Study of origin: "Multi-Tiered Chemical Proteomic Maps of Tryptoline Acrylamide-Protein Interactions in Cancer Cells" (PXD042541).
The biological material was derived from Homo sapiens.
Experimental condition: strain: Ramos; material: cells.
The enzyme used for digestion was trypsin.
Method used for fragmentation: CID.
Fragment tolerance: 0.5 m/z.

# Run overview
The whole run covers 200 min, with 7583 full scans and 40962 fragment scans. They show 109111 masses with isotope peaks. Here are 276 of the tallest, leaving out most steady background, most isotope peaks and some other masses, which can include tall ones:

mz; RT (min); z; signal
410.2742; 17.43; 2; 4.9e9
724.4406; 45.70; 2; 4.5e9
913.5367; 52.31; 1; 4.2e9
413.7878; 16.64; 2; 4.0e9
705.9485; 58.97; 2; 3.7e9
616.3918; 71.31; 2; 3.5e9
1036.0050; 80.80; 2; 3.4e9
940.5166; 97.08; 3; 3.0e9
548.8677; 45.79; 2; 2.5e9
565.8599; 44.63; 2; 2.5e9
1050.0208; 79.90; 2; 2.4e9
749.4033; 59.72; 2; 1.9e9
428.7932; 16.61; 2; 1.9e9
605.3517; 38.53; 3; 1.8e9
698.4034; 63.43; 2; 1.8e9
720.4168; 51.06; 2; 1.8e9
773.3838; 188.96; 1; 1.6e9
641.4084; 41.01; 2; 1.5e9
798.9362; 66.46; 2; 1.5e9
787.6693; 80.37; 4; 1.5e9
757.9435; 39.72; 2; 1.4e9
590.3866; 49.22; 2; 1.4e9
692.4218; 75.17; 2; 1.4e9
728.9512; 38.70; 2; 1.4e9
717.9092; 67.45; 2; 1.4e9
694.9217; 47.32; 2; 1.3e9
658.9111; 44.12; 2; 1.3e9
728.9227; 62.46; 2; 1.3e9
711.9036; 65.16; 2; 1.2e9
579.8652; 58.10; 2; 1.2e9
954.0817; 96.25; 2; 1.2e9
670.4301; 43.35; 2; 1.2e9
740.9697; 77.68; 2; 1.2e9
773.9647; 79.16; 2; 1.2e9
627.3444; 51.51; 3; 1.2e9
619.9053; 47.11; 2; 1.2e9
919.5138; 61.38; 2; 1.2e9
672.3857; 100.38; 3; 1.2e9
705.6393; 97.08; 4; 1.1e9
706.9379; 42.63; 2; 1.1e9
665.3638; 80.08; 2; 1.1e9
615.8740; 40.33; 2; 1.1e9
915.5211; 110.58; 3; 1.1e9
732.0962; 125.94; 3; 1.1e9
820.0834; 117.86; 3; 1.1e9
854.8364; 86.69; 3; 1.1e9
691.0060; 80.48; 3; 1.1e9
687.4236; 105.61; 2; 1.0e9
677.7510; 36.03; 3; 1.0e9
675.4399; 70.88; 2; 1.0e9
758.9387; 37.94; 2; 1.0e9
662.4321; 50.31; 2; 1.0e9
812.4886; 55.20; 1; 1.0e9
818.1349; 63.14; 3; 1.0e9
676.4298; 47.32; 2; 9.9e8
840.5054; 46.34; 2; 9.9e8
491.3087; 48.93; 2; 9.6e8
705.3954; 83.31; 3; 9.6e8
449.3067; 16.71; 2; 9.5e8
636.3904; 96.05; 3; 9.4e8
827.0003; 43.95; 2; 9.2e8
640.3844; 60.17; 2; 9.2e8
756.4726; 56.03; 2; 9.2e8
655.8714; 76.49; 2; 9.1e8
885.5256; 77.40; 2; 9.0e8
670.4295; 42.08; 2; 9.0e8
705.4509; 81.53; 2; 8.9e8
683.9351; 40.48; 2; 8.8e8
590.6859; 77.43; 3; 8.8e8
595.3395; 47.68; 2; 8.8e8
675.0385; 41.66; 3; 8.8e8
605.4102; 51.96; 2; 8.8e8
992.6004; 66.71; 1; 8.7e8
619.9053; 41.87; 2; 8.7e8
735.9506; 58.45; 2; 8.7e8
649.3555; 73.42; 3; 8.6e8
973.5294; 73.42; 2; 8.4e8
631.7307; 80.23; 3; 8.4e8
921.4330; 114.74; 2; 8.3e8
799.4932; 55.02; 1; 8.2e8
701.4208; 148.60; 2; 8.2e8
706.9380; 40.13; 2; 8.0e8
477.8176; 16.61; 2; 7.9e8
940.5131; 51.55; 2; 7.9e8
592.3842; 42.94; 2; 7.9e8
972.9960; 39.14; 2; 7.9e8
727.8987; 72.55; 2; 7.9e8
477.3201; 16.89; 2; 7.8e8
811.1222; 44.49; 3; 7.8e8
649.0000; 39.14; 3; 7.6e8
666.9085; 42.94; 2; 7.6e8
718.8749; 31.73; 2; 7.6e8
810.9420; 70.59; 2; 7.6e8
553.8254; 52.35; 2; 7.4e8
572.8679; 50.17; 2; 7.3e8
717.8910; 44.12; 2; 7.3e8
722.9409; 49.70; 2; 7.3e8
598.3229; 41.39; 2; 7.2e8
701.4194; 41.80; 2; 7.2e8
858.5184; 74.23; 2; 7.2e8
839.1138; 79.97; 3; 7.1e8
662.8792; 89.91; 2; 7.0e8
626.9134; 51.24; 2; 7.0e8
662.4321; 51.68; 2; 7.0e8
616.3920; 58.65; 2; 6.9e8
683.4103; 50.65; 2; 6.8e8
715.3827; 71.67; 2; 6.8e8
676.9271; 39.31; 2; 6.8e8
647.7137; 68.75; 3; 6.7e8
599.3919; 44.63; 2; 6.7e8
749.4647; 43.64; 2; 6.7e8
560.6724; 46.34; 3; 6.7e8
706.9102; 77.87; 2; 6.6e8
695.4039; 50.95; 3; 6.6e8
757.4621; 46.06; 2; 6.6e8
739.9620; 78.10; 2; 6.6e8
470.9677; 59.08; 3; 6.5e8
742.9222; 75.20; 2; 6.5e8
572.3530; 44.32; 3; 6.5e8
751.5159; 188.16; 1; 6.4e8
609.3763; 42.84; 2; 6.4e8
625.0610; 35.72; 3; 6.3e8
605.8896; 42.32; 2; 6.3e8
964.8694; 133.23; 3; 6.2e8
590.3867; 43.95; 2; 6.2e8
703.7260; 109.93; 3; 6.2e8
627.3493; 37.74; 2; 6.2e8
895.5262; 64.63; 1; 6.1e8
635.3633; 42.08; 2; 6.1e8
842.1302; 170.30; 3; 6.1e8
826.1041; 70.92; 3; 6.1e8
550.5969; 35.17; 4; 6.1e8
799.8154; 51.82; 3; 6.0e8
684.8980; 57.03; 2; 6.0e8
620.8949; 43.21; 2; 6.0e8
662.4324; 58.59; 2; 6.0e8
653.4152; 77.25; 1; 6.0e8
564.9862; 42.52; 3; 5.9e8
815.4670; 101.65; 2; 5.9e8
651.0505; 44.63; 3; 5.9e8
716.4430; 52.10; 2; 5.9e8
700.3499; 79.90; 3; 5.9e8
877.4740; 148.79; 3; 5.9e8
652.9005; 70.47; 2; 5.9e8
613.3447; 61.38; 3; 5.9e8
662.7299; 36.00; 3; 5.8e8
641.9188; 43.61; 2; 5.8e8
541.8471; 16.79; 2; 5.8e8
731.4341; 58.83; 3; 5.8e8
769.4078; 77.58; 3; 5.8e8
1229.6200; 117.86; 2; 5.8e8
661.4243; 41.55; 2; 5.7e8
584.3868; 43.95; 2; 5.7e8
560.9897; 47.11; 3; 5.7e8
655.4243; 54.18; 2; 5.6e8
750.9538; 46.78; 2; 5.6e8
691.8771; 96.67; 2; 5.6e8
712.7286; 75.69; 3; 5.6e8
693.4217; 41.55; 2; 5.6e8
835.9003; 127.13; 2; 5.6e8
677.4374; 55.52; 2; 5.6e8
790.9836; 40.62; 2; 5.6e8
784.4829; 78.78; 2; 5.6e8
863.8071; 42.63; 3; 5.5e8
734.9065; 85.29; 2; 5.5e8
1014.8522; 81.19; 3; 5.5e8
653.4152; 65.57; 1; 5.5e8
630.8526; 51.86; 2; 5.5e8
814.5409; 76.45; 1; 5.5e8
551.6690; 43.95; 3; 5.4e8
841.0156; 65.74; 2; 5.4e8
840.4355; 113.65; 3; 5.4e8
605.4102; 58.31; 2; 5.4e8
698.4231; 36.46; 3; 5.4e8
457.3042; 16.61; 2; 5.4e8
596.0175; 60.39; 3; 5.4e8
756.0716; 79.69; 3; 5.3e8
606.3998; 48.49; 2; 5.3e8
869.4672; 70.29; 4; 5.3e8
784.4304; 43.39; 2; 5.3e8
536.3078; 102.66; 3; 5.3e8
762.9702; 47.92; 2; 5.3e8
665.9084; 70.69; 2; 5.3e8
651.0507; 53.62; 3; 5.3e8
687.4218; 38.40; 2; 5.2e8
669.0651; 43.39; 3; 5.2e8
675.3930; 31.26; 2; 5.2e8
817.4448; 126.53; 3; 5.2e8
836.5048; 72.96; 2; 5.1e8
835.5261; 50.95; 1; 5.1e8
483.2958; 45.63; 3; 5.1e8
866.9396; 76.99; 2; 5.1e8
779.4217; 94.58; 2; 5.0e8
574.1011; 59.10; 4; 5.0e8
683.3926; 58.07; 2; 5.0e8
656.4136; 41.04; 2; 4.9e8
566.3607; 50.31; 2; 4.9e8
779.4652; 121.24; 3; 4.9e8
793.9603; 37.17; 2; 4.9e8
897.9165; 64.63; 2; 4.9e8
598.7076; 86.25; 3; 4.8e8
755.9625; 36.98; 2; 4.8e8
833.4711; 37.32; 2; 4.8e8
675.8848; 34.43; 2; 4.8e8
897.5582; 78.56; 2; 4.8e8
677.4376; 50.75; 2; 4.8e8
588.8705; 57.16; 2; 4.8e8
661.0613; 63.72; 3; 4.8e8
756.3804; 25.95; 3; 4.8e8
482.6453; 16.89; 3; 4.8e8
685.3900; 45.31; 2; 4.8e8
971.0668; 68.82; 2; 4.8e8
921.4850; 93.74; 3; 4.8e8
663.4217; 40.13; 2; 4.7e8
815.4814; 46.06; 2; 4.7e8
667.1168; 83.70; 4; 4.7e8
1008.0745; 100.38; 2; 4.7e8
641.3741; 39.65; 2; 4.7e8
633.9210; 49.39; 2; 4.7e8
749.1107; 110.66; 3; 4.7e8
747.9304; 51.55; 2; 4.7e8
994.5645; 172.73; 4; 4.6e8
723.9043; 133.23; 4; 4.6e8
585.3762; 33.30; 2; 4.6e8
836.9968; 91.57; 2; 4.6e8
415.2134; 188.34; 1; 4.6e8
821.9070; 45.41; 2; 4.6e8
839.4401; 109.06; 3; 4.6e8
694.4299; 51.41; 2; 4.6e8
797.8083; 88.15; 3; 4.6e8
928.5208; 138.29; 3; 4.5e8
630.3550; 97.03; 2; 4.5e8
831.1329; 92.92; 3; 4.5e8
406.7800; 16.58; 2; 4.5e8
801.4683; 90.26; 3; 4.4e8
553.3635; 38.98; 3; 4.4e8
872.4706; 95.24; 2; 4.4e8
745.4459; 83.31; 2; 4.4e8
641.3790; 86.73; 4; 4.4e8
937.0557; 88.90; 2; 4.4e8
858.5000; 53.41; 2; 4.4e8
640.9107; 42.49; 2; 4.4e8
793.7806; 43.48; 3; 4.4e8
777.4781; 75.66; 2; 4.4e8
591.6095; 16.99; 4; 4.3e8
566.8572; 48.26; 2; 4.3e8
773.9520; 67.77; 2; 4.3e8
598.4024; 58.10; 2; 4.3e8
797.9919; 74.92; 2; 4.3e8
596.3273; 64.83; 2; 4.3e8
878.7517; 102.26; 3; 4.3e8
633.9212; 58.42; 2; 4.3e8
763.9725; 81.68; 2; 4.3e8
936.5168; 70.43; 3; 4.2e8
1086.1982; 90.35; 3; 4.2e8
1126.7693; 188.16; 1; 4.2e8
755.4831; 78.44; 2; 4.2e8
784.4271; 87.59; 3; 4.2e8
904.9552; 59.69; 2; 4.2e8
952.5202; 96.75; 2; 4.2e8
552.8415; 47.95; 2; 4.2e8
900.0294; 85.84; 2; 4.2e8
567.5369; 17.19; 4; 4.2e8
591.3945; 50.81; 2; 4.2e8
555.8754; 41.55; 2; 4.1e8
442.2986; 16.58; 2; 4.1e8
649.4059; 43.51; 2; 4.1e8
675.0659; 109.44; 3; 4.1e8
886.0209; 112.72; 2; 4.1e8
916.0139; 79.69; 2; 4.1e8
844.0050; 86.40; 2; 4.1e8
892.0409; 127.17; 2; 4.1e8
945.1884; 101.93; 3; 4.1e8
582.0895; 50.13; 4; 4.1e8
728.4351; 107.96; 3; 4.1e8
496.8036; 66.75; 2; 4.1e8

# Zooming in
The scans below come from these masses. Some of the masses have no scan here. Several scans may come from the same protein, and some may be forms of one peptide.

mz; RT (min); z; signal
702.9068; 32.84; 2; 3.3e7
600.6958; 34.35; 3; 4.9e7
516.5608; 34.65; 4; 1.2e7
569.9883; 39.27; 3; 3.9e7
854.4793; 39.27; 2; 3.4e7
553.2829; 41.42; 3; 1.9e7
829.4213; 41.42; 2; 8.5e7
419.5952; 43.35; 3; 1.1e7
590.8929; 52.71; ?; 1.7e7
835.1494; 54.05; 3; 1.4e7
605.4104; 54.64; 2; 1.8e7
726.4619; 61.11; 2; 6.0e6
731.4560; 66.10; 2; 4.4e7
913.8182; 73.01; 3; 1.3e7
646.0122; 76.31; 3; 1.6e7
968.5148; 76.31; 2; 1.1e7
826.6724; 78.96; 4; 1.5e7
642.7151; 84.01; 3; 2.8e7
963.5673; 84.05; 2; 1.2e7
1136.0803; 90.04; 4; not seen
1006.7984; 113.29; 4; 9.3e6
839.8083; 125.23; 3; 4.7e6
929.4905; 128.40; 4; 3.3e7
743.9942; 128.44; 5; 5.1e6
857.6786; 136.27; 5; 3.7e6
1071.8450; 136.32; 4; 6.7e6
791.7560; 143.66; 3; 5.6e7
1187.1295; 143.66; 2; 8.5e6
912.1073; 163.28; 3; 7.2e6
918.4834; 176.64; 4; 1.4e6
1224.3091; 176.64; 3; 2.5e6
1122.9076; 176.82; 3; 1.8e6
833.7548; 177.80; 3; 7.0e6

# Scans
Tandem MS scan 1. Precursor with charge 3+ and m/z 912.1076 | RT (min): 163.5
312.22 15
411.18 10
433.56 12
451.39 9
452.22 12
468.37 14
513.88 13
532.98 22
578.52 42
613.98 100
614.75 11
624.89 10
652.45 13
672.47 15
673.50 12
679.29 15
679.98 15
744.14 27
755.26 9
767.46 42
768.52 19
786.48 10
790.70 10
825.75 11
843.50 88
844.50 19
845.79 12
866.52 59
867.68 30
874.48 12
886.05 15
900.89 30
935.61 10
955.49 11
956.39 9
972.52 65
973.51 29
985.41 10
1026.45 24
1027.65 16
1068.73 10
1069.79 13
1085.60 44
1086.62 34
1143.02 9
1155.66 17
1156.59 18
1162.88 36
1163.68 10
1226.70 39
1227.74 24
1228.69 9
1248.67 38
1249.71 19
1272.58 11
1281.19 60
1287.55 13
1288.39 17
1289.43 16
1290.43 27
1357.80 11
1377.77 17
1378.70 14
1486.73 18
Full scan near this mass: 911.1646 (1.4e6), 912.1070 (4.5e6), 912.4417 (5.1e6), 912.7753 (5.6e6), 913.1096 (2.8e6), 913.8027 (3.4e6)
Match: (+304.21)-FSLDVC(+57.02)EAMEYLEGNNFVHR (confident, 99%)
Source protein: Tyrosine-protein kinase CSK (CSK, P41240)
Ion assignments: 312.22 y2, 411.18 y3 or y10-H2O+++, 452.22 b1, 578.52 b7++, 613.98 b8++, 624.89 y10++, 652.45 b3, 672.47 y5, 744.14 b10++, 755.26 y12++, 767.46 b4, 768.52 b4 13C, 786.48 y6, 790.70 y13++, 825.75 b11++, 843.50 y7, 844.50 y7 13C, 866.52 b5, 867.68 b5 13C, 955.49 y8-NH3, 956.39 y8-NH3 13C, 972.52 y8, 973.51 y8 13C, 1026.45 b6, 1085.60 y9, 1086.62 y9 13C, 1155.66 b7, 1162.88 b17++, 1226.70 b8, 1227.74 b8 13C, 1248.67 y10, 1249.71 y10 13C, 1357.80 b9, 1377.77 y11, 1378.70 y11 13C, 1486.73 b10

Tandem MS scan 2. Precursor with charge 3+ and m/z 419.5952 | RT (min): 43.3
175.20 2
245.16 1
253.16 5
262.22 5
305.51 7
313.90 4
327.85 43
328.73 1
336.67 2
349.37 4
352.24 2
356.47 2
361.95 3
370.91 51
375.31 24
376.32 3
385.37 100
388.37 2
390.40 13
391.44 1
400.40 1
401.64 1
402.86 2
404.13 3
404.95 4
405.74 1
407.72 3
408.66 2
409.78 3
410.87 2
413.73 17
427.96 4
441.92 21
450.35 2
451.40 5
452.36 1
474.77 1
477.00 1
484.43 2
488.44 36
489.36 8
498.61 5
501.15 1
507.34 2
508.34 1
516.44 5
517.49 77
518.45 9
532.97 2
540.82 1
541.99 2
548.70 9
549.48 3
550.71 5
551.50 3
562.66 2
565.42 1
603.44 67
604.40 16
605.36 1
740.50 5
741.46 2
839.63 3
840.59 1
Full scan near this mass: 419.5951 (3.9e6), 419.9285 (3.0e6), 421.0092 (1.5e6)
Match: (+304.21)-IVHDLISR (confident, 99%)
Source protein: MMS19 nucleotide excision repair protein homolog (MMS19, Q96T76)
Ion assignments: 262.22 y2, 327.85 b3++, 370.91 y6++, 375.31 y3, 385.37 b4++, 390.40 a1, 413.73 precursor-H2O+++, 441.92 b5++, 488.44 y4, 489.36 y4 13C, 498.61 b6++, 517.49 b2, 518.45 b2 13C, 603.44 y5, 604.40 y5 13C, 740.50 y6, 741.46 y6 13C, 839.63 y7, 840.59 y7 13C

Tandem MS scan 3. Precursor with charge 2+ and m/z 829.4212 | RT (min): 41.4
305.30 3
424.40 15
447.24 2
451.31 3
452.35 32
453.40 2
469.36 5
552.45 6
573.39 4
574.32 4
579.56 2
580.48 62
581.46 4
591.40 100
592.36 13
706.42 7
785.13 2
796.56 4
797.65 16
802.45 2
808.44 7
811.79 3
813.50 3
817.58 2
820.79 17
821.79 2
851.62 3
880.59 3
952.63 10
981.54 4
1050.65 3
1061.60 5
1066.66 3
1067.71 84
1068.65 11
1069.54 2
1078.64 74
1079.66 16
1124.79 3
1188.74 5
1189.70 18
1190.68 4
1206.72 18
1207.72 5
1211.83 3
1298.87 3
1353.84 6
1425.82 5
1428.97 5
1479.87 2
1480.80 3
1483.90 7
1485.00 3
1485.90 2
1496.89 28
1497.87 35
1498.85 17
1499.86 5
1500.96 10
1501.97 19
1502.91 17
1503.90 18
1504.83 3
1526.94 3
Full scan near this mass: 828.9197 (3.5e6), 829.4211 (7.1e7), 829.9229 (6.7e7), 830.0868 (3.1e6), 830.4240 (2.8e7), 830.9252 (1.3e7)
Match: (+304.21)-FQPFQDGSSGQR (confident, 99%)
Source protein: MMS19 nucleotide excision repair protein homolog (MMS19, Q96T76)
Ion assignments: 424.40 a1, 447.24 y4, 452.35 b1, 453.40 b1 13C, 552.45 a2, 573.39 y6-H2O, 580.48 b2, 581.46 b2 13C, 591.40 y6, 592.36 y6 13C, 706.42 y7, 796.56 a4, 820.79 precursor-H2O++, 952.63 b5, 981.54 y9, 1050.65 b6-NH3, 1061.60 y10-NH3, 1067.71 b6, 1068.65 b6 13C, 1078.64 y10, 1079.66 y10 13C, 1124.79 b7, 1188.74 y11-H2O, 1189.70 y11-NH3, 1190.68 y11-NH3 13C, 1206.72 y11, 1207.72 y11 13C, 1211.83 b8, 1298.87 b9, 1483.90 b11, 1485.00 b11 13C

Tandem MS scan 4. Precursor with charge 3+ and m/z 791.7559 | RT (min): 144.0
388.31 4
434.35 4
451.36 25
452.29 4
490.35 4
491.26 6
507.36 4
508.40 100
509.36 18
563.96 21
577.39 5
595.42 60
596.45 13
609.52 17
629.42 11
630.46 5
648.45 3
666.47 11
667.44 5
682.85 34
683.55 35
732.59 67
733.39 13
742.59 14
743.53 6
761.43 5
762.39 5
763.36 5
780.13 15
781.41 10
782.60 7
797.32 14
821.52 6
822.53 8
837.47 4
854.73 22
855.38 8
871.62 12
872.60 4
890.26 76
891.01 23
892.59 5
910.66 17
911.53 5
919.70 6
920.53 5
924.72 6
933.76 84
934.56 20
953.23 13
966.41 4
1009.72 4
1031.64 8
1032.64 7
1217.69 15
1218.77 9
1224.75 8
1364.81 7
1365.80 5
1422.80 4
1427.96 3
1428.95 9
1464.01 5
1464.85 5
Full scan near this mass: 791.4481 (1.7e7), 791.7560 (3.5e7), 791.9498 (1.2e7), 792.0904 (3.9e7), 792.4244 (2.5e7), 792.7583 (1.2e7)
Match: (+304.21)-GPAVIEC(+57.02)WFVEDASGK(+304.21) (confident, 99%)
Source protein: Tapasin (TAPBP, O15533)
Ion assignments: 434.35 y1-NH3, 451.36 y1, 452.29 y1 13C, 490.35 y2-H2O, 508.40 y2, 509.36 y2 13C, 577.39 y3-H2O, 595.42 y3, 596.45 y3 13C, 609.52 b8++, 629.42 b4, 630.46 b4 13C, 648.45 y4-H2O, 666.47 y4, 667.44 y4 13C, 682.85 b9++, 732.59 b10++, 742.59 b5, 743.53 b5 13C, 781.41 y5, 782.60 y5 13C, 797.32 b11++, 854.73 b12++, 871.62 b6, 872.60 b6 13C, 890.26 b13++, 892.59 y6-H2O, 910.66 y6, 911.53 y6 13C, 933.76 b14++, 953.23 b15-H2O++, 1009.72 y7, 1031.64 b7, 1217.69 b8, 1218.77 b8 13C, 1364.81 b9, 1365.80 b9 13C

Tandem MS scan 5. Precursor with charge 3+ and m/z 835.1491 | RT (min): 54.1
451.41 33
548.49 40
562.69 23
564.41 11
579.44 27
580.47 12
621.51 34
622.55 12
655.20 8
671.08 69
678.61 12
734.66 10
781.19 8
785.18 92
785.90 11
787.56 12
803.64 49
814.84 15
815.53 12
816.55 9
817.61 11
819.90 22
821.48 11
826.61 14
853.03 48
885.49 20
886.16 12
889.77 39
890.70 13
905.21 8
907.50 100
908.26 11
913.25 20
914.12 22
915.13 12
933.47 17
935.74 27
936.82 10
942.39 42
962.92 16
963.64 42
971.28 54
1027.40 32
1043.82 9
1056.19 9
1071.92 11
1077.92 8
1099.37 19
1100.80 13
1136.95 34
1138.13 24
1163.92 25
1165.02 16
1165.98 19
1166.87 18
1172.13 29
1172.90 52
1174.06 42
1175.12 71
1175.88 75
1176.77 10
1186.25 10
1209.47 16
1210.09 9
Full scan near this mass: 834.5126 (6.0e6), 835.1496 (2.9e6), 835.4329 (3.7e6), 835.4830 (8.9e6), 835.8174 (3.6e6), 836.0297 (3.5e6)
Match: (+304.21)-GSENK(+304.21)TDLDNSIGIK(+304.21) (confident, 99%)
Source protein: ESF1 homolog (ESF1, Q9H501)
Ion assignments: 451.41 y1, 564.41 y2, 621.51 y3, 622.55 y3 13C, 671.08 b7++, 734.66 y4, 785.18 b9++, 821.48 y5, 885.49 b11++, 935.74 y6, 936.82 y6 13C, 942.39 b12++, 963.64 y12++, 1027.40 b14++, 1071.92 y14++, 1163.92 y8, 1165.02 y8 13C

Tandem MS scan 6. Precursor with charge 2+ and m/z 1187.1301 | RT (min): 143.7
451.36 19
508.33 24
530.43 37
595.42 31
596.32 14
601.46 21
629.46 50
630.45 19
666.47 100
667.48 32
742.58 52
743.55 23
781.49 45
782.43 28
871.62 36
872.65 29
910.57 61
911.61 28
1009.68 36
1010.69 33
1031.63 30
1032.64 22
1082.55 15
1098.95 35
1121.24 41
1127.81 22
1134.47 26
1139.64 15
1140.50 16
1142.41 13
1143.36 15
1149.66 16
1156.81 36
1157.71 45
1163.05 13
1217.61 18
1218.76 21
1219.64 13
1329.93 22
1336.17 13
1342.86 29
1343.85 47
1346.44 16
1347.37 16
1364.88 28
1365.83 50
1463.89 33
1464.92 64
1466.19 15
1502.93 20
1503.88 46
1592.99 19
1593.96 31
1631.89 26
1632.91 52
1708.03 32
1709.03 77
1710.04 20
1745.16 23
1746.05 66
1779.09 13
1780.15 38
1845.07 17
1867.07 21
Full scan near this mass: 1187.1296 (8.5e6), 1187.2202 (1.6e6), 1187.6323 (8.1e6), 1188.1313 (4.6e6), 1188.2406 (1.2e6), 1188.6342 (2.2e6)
The same neutral mass as scan 4, at another charge and at about the same time. The peaks in common include that scan's b9, y1, y2, y3, y4, y5, y6 and y7.
Match: (+304.21)-GPAVIEC(+57.02)WFVEDASGK(+304.21) (confident, 99%)
Source protein: Tapasin (TAPBP, O15533)
Ion assignments: 451.36 y1, 508.33 y2, 530.43 b3, 595.42 y3, 596.32 y3 13C, 601.46 a4, 629.46 b4, 630.45 b4 13C, 666.47 y4, 667.48 y4 13C, 742.58 b5, 743.55 b5 13C, 781.49 y5, 782.43 y5 13C, 871.62 b6, 910.57 y6, 911.61 y6 13C, 1009.68 y7, 1031.63 b7, 1032.64 b7 13C, 1139.64 y8-NH3, 1156.81 y8, 1217.61 b8, 1342.86 y9, 1364.88 b9, 1463.89 b10, 1502.93 y10, 1592.99 b11, 1631.89 y11, 1708.03 b12, 1779.09 b13

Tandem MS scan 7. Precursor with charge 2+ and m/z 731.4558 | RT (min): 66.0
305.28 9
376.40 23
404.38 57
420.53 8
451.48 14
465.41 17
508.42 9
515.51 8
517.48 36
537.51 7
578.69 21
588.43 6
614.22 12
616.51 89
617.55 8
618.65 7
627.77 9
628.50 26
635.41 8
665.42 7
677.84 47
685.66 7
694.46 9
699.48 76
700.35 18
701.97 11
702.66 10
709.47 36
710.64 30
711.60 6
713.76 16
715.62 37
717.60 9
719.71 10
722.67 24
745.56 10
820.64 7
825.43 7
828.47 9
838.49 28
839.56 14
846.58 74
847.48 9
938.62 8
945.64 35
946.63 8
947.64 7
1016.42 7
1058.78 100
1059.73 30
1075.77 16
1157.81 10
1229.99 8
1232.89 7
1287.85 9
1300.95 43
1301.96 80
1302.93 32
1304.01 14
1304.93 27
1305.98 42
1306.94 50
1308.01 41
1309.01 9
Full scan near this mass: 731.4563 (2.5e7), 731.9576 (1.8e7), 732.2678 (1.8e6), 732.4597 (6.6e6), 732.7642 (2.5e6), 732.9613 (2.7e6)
Match: (+304.21)-VLVTETQVIR (confident, 99%)
Source protein: Gamma-tubulin complex component 5 (TUBGCP5, Q96RT8)
Ion assignments: 376.40 a1, 404.38 b1, 515.51 y4, 517.48 b2, 588.43 a3, 616.51 y5 or b3, 699.48 b4-H2O, 700.35 b4-H2O 13C, 717.60 b4, 722.67 precursor-H2O++, 745.56 y6, 828.47 y7-H2O or b5-H2O, 846.58 y7, 847.48 y7 13C, 945.64 y8, 946.63 y8 13C, 947.64 b6, 1058.78 y9, 1059.73 y9 13C, 1075.77 b7, 1157.81 b8-NH3, 1287.85 b9

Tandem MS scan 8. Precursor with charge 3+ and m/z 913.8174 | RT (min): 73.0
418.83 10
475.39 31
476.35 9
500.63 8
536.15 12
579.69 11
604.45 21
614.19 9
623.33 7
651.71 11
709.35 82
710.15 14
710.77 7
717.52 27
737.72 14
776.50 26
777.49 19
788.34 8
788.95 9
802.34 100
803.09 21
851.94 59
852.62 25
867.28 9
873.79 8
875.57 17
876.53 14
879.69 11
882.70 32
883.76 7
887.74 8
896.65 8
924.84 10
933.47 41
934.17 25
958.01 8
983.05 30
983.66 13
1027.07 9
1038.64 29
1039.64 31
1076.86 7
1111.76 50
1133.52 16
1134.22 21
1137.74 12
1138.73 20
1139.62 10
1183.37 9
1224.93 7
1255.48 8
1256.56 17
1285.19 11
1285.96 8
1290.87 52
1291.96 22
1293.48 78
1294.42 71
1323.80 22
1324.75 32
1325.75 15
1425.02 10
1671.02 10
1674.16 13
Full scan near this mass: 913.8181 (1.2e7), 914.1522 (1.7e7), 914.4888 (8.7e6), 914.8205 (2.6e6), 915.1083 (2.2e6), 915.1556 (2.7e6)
Match: (+304.21)-K(+304.21)VYASSGDGEVYVWDVNSR (confident, 99%)
Source protein: U3 small nucleolar RNA-associated protein 18 homolog (UTP18, Q9Y5J1)
Ion assignments: 418.83 b2++, 475.39 y4, 476.35 y4 13C, 500.63 b3++, 536.15 b4++, 579.69 b5++, 623.33 b6++, 651.71 b7++, 709.35 b8++, 710.77 y12-H2O++, 737.72 b1 or b9++, 776.50 y6, 802.34 b10++, 851.94 b11++, 875.57 y7, 933.47 b12++, 1038.64 y8, 1133.52 b15++, 1137.74 y9, 1323.80 y11

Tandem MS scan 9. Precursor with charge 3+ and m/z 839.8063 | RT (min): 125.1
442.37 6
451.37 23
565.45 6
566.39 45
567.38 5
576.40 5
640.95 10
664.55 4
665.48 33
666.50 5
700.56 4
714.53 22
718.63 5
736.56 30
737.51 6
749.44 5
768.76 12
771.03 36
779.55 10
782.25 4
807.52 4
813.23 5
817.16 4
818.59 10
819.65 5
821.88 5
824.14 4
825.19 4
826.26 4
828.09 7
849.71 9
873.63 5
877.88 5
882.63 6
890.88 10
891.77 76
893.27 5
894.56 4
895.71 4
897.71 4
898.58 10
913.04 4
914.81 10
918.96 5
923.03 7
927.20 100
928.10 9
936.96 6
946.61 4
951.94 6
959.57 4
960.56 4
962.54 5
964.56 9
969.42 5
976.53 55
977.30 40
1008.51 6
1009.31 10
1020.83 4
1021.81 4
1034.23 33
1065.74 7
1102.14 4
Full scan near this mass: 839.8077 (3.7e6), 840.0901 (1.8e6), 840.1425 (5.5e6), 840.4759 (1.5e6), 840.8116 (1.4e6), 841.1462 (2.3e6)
Match: (+304.21)-HPAGQQLDEFLQLAVDK(+304.21) (confident, 99%)
Source protein: MMS19 nucleotide excision repair protein homolog (MMS19, Q96T76)
Ion assignments: 442.37 b1, 451.37 y1, 566.39 y2, 567.38 y2 13C, 576.40 b8++, 640.95 b9++, 665.48 y3, 666.50 y3 13C, 714.53 b10++, 736.56 y4, 737.51 y4 13C, 771.03 b11++, 849.71 y5, 891.77 b13++, 927.20 b14++, 976.53 b15++, 1034.23 b16++

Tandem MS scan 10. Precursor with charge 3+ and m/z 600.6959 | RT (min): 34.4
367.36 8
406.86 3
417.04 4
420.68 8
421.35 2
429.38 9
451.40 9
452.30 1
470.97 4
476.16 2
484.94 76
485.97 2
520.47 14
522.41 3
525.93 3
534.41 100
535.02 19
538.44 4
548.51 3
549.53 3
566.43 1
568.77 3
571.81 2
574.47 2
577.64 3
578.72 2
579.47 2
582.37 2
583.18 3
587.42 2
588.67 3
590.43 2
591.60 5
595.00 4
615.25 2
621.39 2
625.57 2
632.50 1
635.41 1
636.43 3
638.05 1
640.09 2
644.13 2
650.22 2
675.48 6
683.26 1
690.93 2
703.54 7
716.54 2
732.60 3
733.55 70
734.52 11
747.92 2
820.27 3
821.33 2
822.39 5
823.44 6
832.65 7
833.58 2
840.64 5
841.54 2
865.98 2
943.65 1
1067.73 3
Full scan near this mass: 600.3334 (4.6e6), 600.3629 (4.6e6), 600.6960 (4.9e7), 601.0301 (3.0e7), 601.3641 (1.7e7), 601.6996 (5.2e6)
Match: (+304.21)-DVLAHQVPNAK(+304.21) (confident, 99%)
Source protein: Ribosome biogenesis protein NOP53 (NOP53, Q9NZM5)
Ion assignments: 417.04 y5++, 451.40 y1, 452.30 y1 13C, 484.94 b6++, 522.41 y2, 534.41 b7++, 636.43 y3, 703.54 b4, 733.55 y4, 734.52 y4 13C, 832.65 y5, 833.58 y5 13C, 840.64 b5, 841.54 b5 13C, 1067.73 b7

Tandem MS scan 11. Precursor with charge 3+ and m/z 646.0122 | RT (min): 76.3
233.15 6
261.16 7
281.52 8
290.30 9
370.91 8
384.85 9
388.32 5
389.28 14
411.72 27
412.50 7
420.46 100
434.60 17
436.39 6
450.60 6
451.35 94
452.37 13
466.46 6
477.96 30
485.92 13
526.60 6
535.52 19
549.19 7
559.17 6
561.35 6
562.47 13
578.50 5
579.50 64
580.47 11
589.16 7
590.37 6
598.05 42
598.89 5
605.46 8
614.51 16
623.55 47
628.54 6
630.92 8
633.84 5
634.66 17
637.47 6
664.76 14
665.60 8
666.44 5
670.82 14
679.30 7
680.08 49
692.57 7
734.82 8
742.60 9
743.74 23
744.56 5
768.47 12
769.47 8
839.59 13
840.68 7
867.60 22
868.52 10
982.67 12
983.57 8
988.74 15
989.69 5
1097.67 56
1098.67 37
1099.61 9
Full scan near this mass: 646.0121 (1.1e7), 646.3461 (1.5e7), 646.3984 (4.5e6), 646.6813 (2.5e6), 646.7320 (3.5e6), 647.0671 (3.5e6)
Match: (+304.21)-NWYVDDPYQK(+304.21) (confident, 99%)
Source protein: Large ribosomal subunit protein bL35m (MRPL35, Q9NZE8)
Ion assignments: 290.30 y2++, 384.85 b3++, 420.46 y4++, 451.35 y1, 452.37 y1 13C, 477.96 y5++, 535.52 y6++, 562.47 y2-NH3, 579.50 y2, 580.47 y2 13C, 598.05 b7++, 605.46 b2, 742.60 y3, 743.74 b9++, 768.47 b3, 839.59 y4, 840.68 y4 13C, 867.60 b4, 868.52 b4 13C, 982.67 b5, 983.57 b5 13C, 1097.67 b6, 1098.67 b6 13C

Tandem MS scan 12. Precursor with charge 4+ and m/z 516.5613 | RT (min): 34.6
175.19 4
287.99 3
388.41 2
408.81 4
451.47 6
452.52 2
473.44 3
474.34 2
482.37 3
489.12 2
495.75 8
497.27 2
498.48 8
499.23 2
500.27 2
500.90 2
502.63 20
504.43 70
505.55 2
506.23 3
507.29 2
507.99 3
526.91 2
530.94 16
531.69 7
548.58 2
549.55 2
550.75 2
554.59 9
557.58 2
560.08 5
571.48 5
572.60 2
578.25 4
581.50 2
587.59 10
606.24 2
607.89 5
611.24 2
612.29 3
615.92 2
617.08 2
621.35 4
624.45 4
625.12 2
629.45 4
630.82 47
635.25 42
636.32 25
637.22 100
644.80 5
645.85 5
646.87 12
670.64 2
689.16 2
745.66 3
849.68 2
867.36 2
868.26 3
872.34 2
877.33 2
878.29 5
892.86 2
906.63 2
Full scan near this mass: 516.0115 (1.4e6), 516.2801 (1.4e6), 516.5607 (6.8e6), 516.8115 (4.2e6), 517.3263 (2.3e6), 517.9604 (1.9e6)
Match: (+304.21)-LRLEEDK(+304.21)PAVER (confident, 99%)
Source protein: U3 small nucleolar RNA-associated protein 18 homolog (UTP18, Q9Y5J1)
Ion assignments: 175.19 y1, 498.48 b7+++, 502.63 y6++, 530.94 b6++ or b8+++, 554.59 b9+++, 560.08 y7++, 587.59 b10+++, 630.82 b11+++, 745.66 y10++

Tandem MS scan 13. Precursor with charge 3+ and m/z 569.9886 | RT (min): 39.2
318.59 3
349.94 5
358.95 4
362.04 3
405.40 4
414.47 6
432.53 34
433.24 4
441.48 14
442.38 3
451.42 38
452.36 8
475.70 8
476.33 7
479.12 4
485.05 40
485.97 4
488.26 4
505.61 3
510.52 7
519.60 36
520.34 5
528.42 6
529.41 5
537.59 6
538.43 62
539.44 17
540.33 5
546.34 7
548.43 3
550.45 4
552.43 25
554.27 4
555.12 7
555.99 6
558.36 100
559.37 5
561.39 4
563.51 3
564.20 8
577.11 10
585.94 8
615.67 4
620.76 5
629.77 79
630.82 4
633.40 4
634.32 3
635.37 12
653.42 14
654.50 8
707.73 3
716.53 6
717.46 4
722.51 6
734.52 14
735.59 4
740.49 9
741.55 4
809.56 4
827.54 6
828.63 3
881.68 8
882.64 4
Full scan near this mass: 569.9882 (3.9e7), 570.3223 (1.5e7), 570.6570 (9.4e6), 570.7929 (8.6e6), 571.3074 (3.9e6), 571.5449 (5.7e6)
Match: (+304.21)-VAASTFSSDSK(+304.21) (confident, 99%)
Source protein: U3 small nucleolar RNA-associated protein 18 homolog (UTP18, Q9Y5J1)
Ion assignments: 432.53 b6-H2O++, 441.48 b6++, 451.42 y1, 452.36 y1 13C, 485.05 b7++, 519.60 b8-H2O++, 538.43 y2, 539.44 y2 13C, 546.34 b3, 564.20 precursor-H2O+++, 577.11 b9-H2O++, 629.77 b10++, 633.40 b4, 635.37 y3-H2O, 653.42 y3, 654.50 y3 13C, 722.51 y4-H2O, 734.52 b5, 735.59 b5 13C, 740.49 y4, 741.55 y4 13C, 827.54 y5, 828.63 y5 13C, 881.68 b6, 882.64 b6 13C

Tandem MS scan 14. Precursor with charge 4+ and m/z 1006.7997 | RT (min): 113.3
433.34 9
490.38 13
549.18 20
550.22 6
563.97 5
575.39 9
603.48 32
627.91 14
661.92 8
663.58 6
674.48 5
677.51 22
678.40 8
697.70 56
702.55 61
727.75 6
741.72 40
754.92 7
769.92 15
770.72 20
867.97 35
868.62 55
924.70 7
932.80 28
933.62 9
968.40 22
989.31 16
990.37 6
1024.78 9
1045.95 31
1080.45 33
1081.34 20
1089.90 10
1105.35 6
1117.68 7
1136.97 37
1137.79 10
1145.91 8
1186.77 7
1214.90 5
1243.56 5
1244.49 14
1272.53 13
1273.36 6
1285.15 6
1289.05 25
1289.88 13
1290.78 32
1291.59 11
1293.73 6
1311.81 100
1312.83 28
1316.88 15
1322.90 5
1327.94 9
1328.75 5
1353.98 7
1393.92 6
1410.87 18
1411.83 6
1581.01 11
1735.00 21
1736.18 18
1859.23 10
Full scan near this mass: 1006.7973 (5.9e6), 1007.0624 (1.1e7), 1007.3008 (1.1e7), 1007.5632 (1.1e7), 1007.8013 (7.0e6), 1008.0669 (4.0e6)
Match: (+304.21)-MK(+304.21)EEQVQGPVELLSIPEDAPEK(+304.21)DWTSR (confident, 99%)
Source protein: ESF1 homolog (ESF1, Q9H501)
Ion assignments: 549.18 y4, 550.22 y4 13C, 563.97 b4++, 627.91 b5++, 661.92 y8++, 677.51 b6++ or y15-H2O+++, 697.70 y9++, 741.72 b7++, 754.92 y10++, 769.92 b8++, 867.97 b10++ or y12++, 868.62 b2, 924.70 y13++, 932.80 b11++, 968.40 y14++, 989.31 b12++, 1024.78 y15++, 1045.95 b13++, 1136.97 b15-H2O++ or y17-H2O++, 1243.56 y19++, 1272.53 y20++, 1322.90 y8, 1353.98 b6, 1393.92 y9, 1735.00 b10 or y12

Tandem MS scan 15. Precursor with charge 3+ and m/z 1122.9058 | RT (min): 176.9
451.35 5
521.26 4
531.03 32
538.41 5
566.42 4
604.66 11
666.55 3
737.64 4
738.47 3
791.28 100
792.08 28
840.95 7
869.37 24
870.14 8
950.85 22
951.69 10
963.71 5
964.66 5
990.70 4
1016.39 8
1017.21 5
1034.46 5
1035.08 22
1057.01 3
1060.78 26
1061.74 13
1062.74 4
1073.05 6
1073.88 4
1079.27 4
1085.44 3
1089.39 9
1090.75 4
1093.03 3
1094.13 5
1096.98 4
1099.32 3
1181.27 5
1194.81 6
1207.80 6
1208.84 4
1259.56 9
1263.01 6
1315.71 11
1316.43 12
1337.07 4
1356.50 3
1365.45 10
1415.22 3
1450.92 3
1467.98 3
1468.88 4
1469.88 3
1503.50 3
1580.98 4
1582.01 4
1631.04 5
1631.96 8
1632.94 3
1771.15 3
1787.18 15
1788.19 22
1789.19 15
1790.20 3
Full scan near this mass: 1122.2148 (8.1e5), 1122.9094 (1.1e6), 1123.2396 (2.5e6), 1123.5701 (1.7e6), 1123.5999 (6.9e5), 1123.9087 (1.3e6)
Match: DNNPVVVLENELMYGVPFEFPPEAQSK(+304.21) (confident, 99%)
Source protein: Pyruvate dehydrogenase E1 component subunit beta, mitochondrial (PDHB, P11177)
Ion assignments: 451.35 y1, 531.03 y7++, 538.41 y2, 604.66 y8++, 666.55 y3, 737.64 y4, 791.28 y11++, 869.37 y13++, 950.85 y14++, 1016.39 y15++ or b18++, 1060.78 y7, 1061.74 y7 13C, 1207.80 y8, 1208.84 y8 13C, 1415.22 b25++, 1467.98 b13, 1580.98 y11, 1582.01 y11 13C, 1631.04 b14, 1787.18 b16

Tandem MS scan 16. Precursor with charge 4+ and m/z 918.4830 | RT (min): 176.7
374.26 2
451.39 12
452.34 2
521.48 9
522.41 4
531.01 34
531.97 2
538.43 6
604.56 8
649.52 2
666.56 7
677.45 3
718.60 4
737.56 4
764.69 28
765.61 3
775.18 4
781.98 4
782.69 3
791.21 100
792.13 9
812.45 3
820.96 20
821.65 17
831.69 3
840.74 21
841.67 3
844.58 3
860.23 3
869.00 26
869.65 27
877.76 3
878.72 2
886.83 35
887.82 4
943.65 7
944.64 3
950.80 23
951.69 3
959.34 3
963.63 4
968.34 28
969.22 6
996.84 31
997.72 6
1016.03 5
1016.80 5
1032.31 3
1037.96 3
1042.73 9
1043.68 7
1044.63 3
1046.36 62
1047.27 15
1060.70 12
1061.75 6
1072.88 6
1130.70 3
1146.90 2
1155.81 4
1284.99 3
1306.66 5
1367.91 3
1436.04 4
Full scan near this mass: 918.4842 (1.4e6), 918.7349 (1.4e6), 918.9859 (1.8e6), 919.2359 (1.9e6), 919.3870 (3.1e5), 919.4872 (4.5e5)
Relative to scan 15, the neutral mass is about 304.21 Da heavier. The peaks in common include scan 15's y3, y4, y7, y7++, y8++, y11++, y13++ and y14++.
Match: (+304.21)-DNNPVVVLENELMYGVPFEFPPEAQSK(+304.21) (confident, 99%)
Source protein: Pyruvate dehydrogenase E1 component subunit beta, mitochondrial (PDHB, P11177)
Ion assignments: 451.39 y1, 452.34 y1 13C, 521.48 y2-NH3, 522.41 y2-NH3 13C, 531.01 y7++, 538.43 y2, 604.56 y8++, 649.52 y3-NH3, 666.56 y3, 737.56 y4, 764.69 b11++, 791.21 y11++, 820.96 b12++, 840.74 y12++, 844.58 b5, 869.00 y13++, 886.83 b13++, 943.65 b6, 944.64 b6 13C, 950.80 y14++, 963.63 y6, 968.34 b14++, 996.84 b15++, 1016.03 y15++, 1042.73 b7, 1046.36 b16++, 1060.70 y7, 1061.75 y7 13C, 1072.88 y16++, 1155.81 b8

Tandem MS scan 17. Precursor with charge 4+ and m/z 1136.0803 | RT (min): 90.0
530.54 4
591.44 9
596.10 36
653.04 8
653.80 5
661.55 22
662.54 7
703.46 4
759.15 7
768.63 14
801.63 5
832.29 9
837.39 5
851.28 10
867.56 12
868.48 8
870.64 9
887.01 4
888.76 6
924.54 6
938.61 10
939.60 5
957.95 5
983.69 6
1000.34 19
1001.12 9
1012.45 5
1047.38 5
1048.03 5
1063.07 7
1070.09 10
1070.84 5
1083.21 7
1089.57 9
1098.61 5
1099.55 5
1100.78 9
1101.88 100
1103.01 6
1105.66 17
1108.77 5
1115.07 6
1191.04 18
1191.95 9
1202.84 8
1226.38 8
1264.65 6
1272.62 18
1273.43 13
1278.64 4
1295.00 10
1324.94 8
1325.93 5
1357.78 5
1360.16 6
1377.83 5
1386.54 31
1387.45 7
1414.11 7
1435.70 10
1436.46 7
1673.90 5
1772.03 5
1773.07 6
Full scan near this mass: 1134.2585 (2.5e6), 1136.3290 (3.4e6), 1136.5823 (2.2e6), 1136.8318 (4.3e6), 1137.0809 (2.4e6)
Match: (+304.21)-N(+0.98)GQYVAC(+57.02)GSNC(+57.02)GVVNIYNQDSC(+57.02)LQETNPK(+304.21)PIK(+304.21) (probable, 90%); else (+304.21)-NGQ(+0.98)YVAC(+57.02)GSNC(+57.02)GVVNIYNQDSC(+57.02)LQETNPK(+304.21)PIK(+304.21) (unlikely, 5%)
The fragments leave the site open.
Source protein: U3 small nucleolar RNA-associated protein 18 homolog (UTP18, Q9Y5J1)
Ion assignments for the first candidate: 596.10 y5++, 653.04 y6++, 661.55 y3, 662.54 y3 13C, 703.46 y7++, 832.29 y9++, 867.56 b5, 868.48 b5 13C, 888.76 y10++, 938.61 b6, 939.60 b6 13C, 1000.34 b16++, 1098.61 b7, 1100.78 y23+++, 1191.04 y5 or y15++, 1202.84 b19++, 1272.62 y16++, 1435.70 y19++, 1772.03 b14, 1773.07 b14 13C

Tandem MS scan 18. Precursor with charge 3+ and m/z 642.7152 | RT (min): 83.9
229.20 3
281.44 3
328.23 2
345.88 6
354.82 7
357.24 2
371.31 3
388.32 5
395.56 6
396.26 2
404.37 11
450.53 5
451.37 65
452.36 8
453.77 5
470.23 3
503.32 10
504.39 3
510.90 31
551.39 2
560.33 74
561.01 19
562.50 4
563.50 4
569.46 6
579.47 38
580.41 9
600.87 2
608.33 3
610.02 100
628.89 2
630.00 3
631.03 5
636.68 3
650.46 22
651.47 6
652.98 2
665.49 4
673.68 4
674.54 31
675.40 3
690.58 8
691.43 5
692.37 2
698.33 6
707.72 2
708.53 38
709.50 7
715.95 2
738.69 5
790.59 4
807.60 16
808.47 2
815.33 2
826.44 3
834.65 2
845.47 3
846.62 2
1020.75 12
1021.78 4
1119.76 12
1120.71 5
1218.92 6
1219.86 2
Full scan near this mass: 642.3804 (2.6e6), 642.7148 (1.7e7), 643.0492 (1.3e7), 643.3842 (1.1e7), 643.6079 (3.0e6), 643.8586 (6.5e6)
Match: (+304.21)-VVFPSGEVVEQK(+304.21) (confident, 99%)
Source protein: rRNA methyltransferase 3, mitochondrial (MRM3, Q9HC36)
Ion assignments: 354.82 y3++, 404.37 b1, 451.37 y1, 452.36 y1 13C, 503.32 b2, 504.39 b2 13C, 510.90 b7++, 551.39 b8-H2O++, 560.33 b8++, 579.47 y2, 580.41 y2 13C, 610.02 b9++, 650.46 b3, 651.47 b3 13C, 665.49 b10-H2O++, 674.54 b10++, 690.58 y3-H2O, 708.53 y3, 709.50 y3 13C, 738.69 b11++, 790.59 y4-NH3, 807.60 y4, 808.47 y4 13C, 834.65 b5, 1020.75 b7, 1021.78 b7 13C, 1119.76 b8, 1120.71 b8 13C, 1218.92 b9, 1219.86 b9 13C

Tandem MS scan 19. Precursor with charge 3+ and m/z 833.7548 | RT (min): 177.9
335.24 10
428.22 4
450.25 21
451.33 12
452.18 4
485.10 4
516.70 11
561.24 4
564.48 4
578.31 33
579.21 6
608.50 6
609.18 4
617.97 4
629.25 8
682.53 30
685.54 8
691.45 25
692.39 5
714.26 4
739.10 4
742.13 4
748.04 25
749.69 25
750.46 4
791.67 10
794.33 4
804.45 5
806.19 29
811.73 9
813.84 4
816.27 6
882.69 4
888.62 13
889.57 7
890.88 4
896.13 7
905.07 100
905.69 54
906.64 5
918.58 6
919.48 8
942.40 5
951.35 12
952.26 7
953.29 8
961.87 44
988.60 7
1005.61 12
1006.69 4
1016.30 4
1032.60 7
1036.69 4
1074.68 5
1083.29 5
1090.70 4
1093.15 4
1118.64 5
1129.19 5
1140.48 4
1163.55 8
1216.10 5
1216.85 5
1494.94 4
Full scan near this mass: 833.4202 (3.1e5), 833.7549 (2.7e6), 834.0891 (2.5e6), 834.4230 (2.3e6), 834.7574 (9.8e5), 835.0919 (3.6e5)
Match: (+304.21)-ADAEDLLDSFLSNILQDC(+57.02)R (confident, 99%)
Source protein: MMS19 nucleotide excision repair protein homolog (MMS19, Q96T76)
Ion assignments: 335.24 y2, 450.25 y3, 561.24 y4-NH3, 578.31 y4, 579.21 y4 13C, 617.97 b9++, 682.53 b10-H2O++, 691.45 b4 or y5, 748.04 b11++, 791.67 b12++, 804.45 y6, 905.07 y15++ or b14++, 918.58 y7, 919.48 b6, 961.87 b15++, 988.60 y8-NH3, 1005.61 y8, 1006.69 y8 13C, 1032.60 b7, 1083.29 b17++, 1118.64 y9, 1494.94 b11

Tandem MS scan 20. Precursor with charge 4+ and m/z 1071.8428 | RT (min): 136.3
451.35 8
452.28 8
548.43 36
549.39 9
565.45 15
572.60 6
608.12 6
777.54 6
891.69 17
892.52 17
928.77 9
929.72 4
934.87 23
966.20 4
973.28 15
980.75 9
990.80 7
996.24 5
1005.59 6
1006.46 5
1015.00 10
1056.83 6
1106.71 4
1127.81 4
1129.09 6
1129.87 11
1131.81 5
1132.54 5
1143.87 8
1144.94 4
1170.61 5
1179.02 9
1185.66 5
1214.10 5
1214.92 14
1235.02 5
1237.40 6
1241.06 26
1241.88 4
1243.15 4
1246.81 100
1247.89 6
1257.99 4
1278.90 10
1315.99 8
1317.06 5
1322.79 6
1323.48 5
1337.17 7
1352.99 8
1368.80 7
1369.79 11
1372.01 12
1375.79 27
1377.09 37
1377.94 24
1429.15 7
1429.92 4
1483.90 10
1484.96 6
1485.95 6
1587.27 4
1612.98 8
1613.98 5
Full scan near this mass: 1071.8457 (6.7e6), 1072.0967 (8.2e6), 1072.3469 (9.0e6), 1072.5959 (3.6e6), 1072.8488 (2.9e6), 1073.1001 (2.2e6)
Match: (+304.21)-FIPDDITFDDEPK(+304.21)DVASEVNLTAYK(+304.21)PK(+304.21) (confident, 99%)
Source protein: ESF1 homolog (ESF1, Q9H501)
Ion assignments: 451.35 y1, 452.28 b1, 548.43 y2, 549.39 y2 13C, 565.45 b2, 572.60 y4++, 608.12 y5++, 777.54 b4, 891.69 y16+++, 892.52 b5, 934.87 y17+++, 973.28 y18+++, 980.75 y3, 1005.59 b6, 1015.00 y13++, 1106.71 b7, 1129.09 b14++, 1143.87 y4, 1144.94 y4 13C, 1179.02 b15++, 1214.10 b16++, 1214.92 y5, 1246.81 b25+++, 1315.99 y6, 1317.06 y6 13C, 1368.80 b9, 1372.01 b19++, 1483.90 b10, 1484.96 b10 13C, 1612.98 b11, 1613.98 b11 13C

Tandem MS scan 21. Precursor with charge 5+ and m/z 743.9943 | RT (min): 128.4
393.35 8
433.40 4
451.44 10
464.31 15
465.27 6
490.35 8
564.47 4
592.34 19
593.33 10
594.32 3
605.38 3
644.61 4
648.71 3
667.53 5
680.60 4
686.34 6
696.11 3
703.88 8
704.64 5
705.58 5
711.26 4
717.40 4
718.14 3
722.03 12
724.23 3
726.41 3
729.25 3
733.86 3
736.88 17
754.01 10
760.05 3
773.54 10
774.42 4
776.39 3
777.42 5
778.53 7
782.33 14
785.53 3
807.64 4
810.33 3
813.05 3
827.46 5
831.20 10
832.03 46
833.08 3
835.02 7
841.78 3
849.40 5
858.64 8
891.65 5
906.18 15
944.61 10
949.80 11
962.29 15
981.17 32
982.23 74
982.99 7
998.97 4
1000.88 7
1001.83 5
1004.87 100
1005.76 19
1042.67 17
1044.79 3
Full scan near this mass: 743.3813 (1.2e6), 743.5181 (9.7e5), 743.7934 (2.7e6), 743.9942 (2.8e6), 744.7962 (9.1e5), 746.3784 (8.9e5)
Match: (+304.21)-QGPGEPPPRPDLDPELYLSVHDPAGALQAAFR selected as M+1 (confident, 98%)
Source protein: Tapasin (TAPBP, O15533)
Ion assignments: 393.35 y3, 433.40 b1, 464.31 y4, 465.27 y4 13C, 490.35 b2, 592.34 y5, 705.58 y6, 773.54 b5 or b12++, 831.20 b13++, 858.64 y16++

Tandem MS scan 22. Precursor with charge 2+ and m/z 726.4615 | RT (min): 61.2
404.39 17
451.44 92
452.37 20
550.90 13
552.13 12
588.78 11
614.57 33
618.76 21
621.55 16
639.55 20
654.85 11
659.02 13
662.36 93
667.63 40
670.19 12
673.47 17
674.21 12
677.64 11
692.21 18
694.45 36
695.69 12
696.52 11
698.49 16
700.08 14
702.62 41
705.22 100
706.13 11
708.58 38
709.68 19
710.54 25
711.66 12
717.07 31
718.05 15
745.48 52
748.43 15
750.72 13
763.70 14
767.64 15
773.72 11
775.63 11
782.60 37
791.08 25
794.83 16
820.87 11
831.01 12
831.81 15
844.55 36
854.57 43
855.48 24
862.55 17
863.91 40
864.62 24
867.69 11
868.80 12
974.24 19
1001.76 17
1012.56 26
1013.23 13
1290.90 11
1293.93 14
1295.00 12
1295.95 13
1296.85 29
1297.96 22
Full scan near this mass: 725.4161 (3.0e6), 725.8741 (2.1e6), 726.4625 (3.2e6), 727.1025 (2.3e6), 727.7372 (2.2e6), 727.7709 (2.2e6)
Match: (+304.21)-VQGLEGIK(+304.21) (possible, 40%)
Source protein: Serine/threonine-protein kinase Nek8 (NEK8, Q86SG6), if the peptide is right
Ion assignments: 404.39 b1, 451.44 y1, 452.37 y1 13C, 621.55 y3, 702.62 b4, 717.07 precursor-H2O++, 750.72 y4, 831.81 b5, 863.91 y5, 1001.76 b7

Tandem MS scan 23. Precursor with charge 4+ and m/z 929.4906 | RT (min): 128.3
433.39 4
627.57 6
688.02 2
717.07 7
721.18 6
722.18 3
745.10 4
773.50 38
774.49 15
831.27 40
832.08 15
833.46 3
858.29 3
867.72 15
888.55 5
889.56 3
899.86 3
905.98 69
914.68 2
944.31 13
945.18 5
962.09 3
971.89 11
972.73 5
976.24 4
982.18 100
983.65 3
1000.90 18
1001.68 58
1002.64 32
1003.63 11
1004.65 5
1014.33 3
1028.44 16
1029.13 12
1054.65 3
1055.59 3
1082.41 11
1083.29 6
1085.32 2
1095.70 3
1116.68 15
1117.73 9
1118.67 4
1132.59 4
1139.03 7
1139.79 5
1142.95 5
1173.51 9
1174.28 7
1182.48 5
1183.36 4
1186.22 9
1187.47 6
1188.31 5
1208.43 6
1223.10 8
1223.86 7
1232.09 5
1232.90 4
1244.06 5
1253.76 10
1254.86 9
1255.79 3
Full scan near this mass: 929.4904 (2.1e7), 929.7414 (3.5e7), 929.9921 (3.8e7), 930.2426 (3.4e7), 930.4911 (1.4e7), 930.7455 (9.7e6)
Match: (+304.21)-QGPGEPPPRPDLDPELYLSVHDPAGALQAAFR (confident, 99%)
Source protein: Tapasin (TAPBP, O15533)
Ion assignments: 433.39 b1, 773.50 b5, 774.49 b5 13C, 831.27 b13++, 833.46 y8, 944.31 b15++, 983.65 y10-H2O, 1000.90 b16++, 1001.68 y10, 1002.64 y10 13C, 1028.44 y19++, 1082.41 b17++, 1116.68 y11, 1117.73 y11 13C, 1223.10 b20-H2O++ or b20-NH3++, 1253.76 y12, 1254.86 y12 13C

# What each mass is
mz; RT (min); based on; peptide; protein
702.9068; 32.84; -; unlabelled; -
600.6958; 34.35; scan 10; (+304.21)-DVLAHQVPNAK(+304.21); NOP53
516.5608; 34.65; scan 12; (+304.21)-LRLEEDK(+304.21)PAVER; UTP18
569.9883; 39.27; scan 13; (+304.21)-VAASTFSSDSK(+304.21); UTP18
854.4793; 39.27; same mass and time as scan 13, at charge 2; (+304.21)-VAASTFSSDSK(+304.21); UTP18
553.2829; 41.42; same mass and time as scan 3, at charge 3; (+304.21)-FQPFQDGSSGQR; MMS19
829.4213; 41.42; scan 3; (+304.21)-FQPFQDGSSGQR; MMS19
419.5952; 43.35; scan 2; (+304.21)-IVHDLISR; MMS19
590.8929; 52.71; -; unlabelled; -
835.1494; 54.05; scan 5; (+304.21)-GSENK(+304.21)TDLDNSIGIK(+304.21); ESF1
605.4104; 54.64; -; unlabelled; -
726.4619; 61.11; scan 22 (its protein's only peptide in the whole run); (+304.21)-VQGLEGIK(+304.21) (only a guess); NEK8, if the peptide is right (rests on one peptide)
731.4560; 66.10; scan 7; (+304.21)-VLVTETQVIR; TUBGCP5
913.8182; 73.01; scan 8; (+304.21)-K(+304.21)VYASSGDGEVYVWDVNSR; UTP18
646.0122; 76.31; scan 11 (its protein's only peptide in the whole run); (+304.21)-NWYVDDPYQK(+304.21); MRPL35 (rests on one peptide)
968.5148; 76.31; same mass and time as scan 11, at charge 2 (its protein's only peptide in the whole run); (+304.21)-NWYVDDPYQK(+304.21); MRPL35 (rests on one peptide)
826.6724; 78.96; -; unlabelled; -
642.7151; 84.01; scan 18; (+304.21)-VVFPSGEVVEQK(+304.21); MRM3
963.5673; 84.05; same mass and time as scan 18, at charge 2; (+304.21)-VVFPSGEVVEQK(+304.21); MRM3
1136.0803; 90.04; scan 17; (+304.21)-N(+0.98)GQYVAC(+57.02)GSNC(+57.02)GVVNIYNQDSC(+57.02)LQETNPK(+304.21)PIK(+304.21) (site uncertain); UTP18
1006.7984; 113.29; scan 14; (+304.21)-MK(+304.21)EEQVQGPVELLSIPEDAPEK(+304.21)DWTSR; ESF1
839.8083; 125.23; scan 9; (+304.21)-HPAGQQLDEFLQLAVDK(+304.21); MMS19
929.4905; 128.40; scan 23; (+304.21)-QGPGEPPPRPDLDPELYLSVHDPAGALQAAFR; TAPBP
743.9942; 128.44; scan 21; (+304.21)-QGPGEPPPRPDLDPELYLSVHDPAGALQAAFR selected as M+1; TAPBP
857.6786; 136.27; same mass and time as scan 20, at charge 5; (+304.21)-FIPDDITFDDEPK(+304.21)DVASEVNLTAYK(+304.21)PK(+304.21); ESF1
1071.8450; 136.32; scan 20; (+304.21)-FIPDDITFDDEPK(+304.21)DVASEVNLTAYK(+304.21)PK(+304.21); ESF1
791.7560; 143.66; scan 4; (+304.21)-GPAVIEC(+57.02)WFVEDASGK(+304.21); TAPBP
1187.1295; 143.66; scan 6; (+304.21)-GPAVIEC(+57.02)WFVEDASGK(+304.21); TAPBP
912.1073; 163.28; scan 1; (+304.21)-FSLDVC(+57.02)EAMEYLEGNNFVHR; CSK
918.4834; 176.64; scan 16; (+304.21)-DNNPVVVLENELMYGVPFEFPPEAQSK(+304.21); PDHB
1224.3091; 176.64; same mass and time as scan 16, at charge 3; (+304.21)-DNNPVVVLENELMYGVPFEFPPEAQSK(+304.21); PDHB
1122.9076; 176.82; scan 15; DNNPVVVLENELMYGVPFEFPPEAQSK(+304.21); PDHB
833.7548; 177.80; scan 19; (+304.21)-ADAEDLLDSFLSNILQDC(+57.02)R; MMS19

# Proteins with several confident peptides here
- Scans 2, 3, 9 and 19: 4 peptides of MMS19 nucleotide excision repair protein homolog (MMS19, Q96T76). These scans cover residues 196-203, 339-357, 701-712 and 768-784 of its 1030 residues.
- Scans 4, 6, 21 and 23: 2 peptides of Tapasin (TAPBP, O15533). These scans cover residues 21-36 and 49-80 of its 448 residues.
- Scans 5, 14 and 20: 3 peptides of ESF1 homolog (ESF1, Q9H501). These scans cover residues 124-138, 394-420 and 469-495 of its 851 residues.
- Scans 8, 12, 13 and 17: 4 peptides of U3 small nucleolar RNA-associated protein 18 homolog (UTP18, Q9Y5J1). These scans cover residues 78-89, 385-414 and 436-467 of its 556 residues.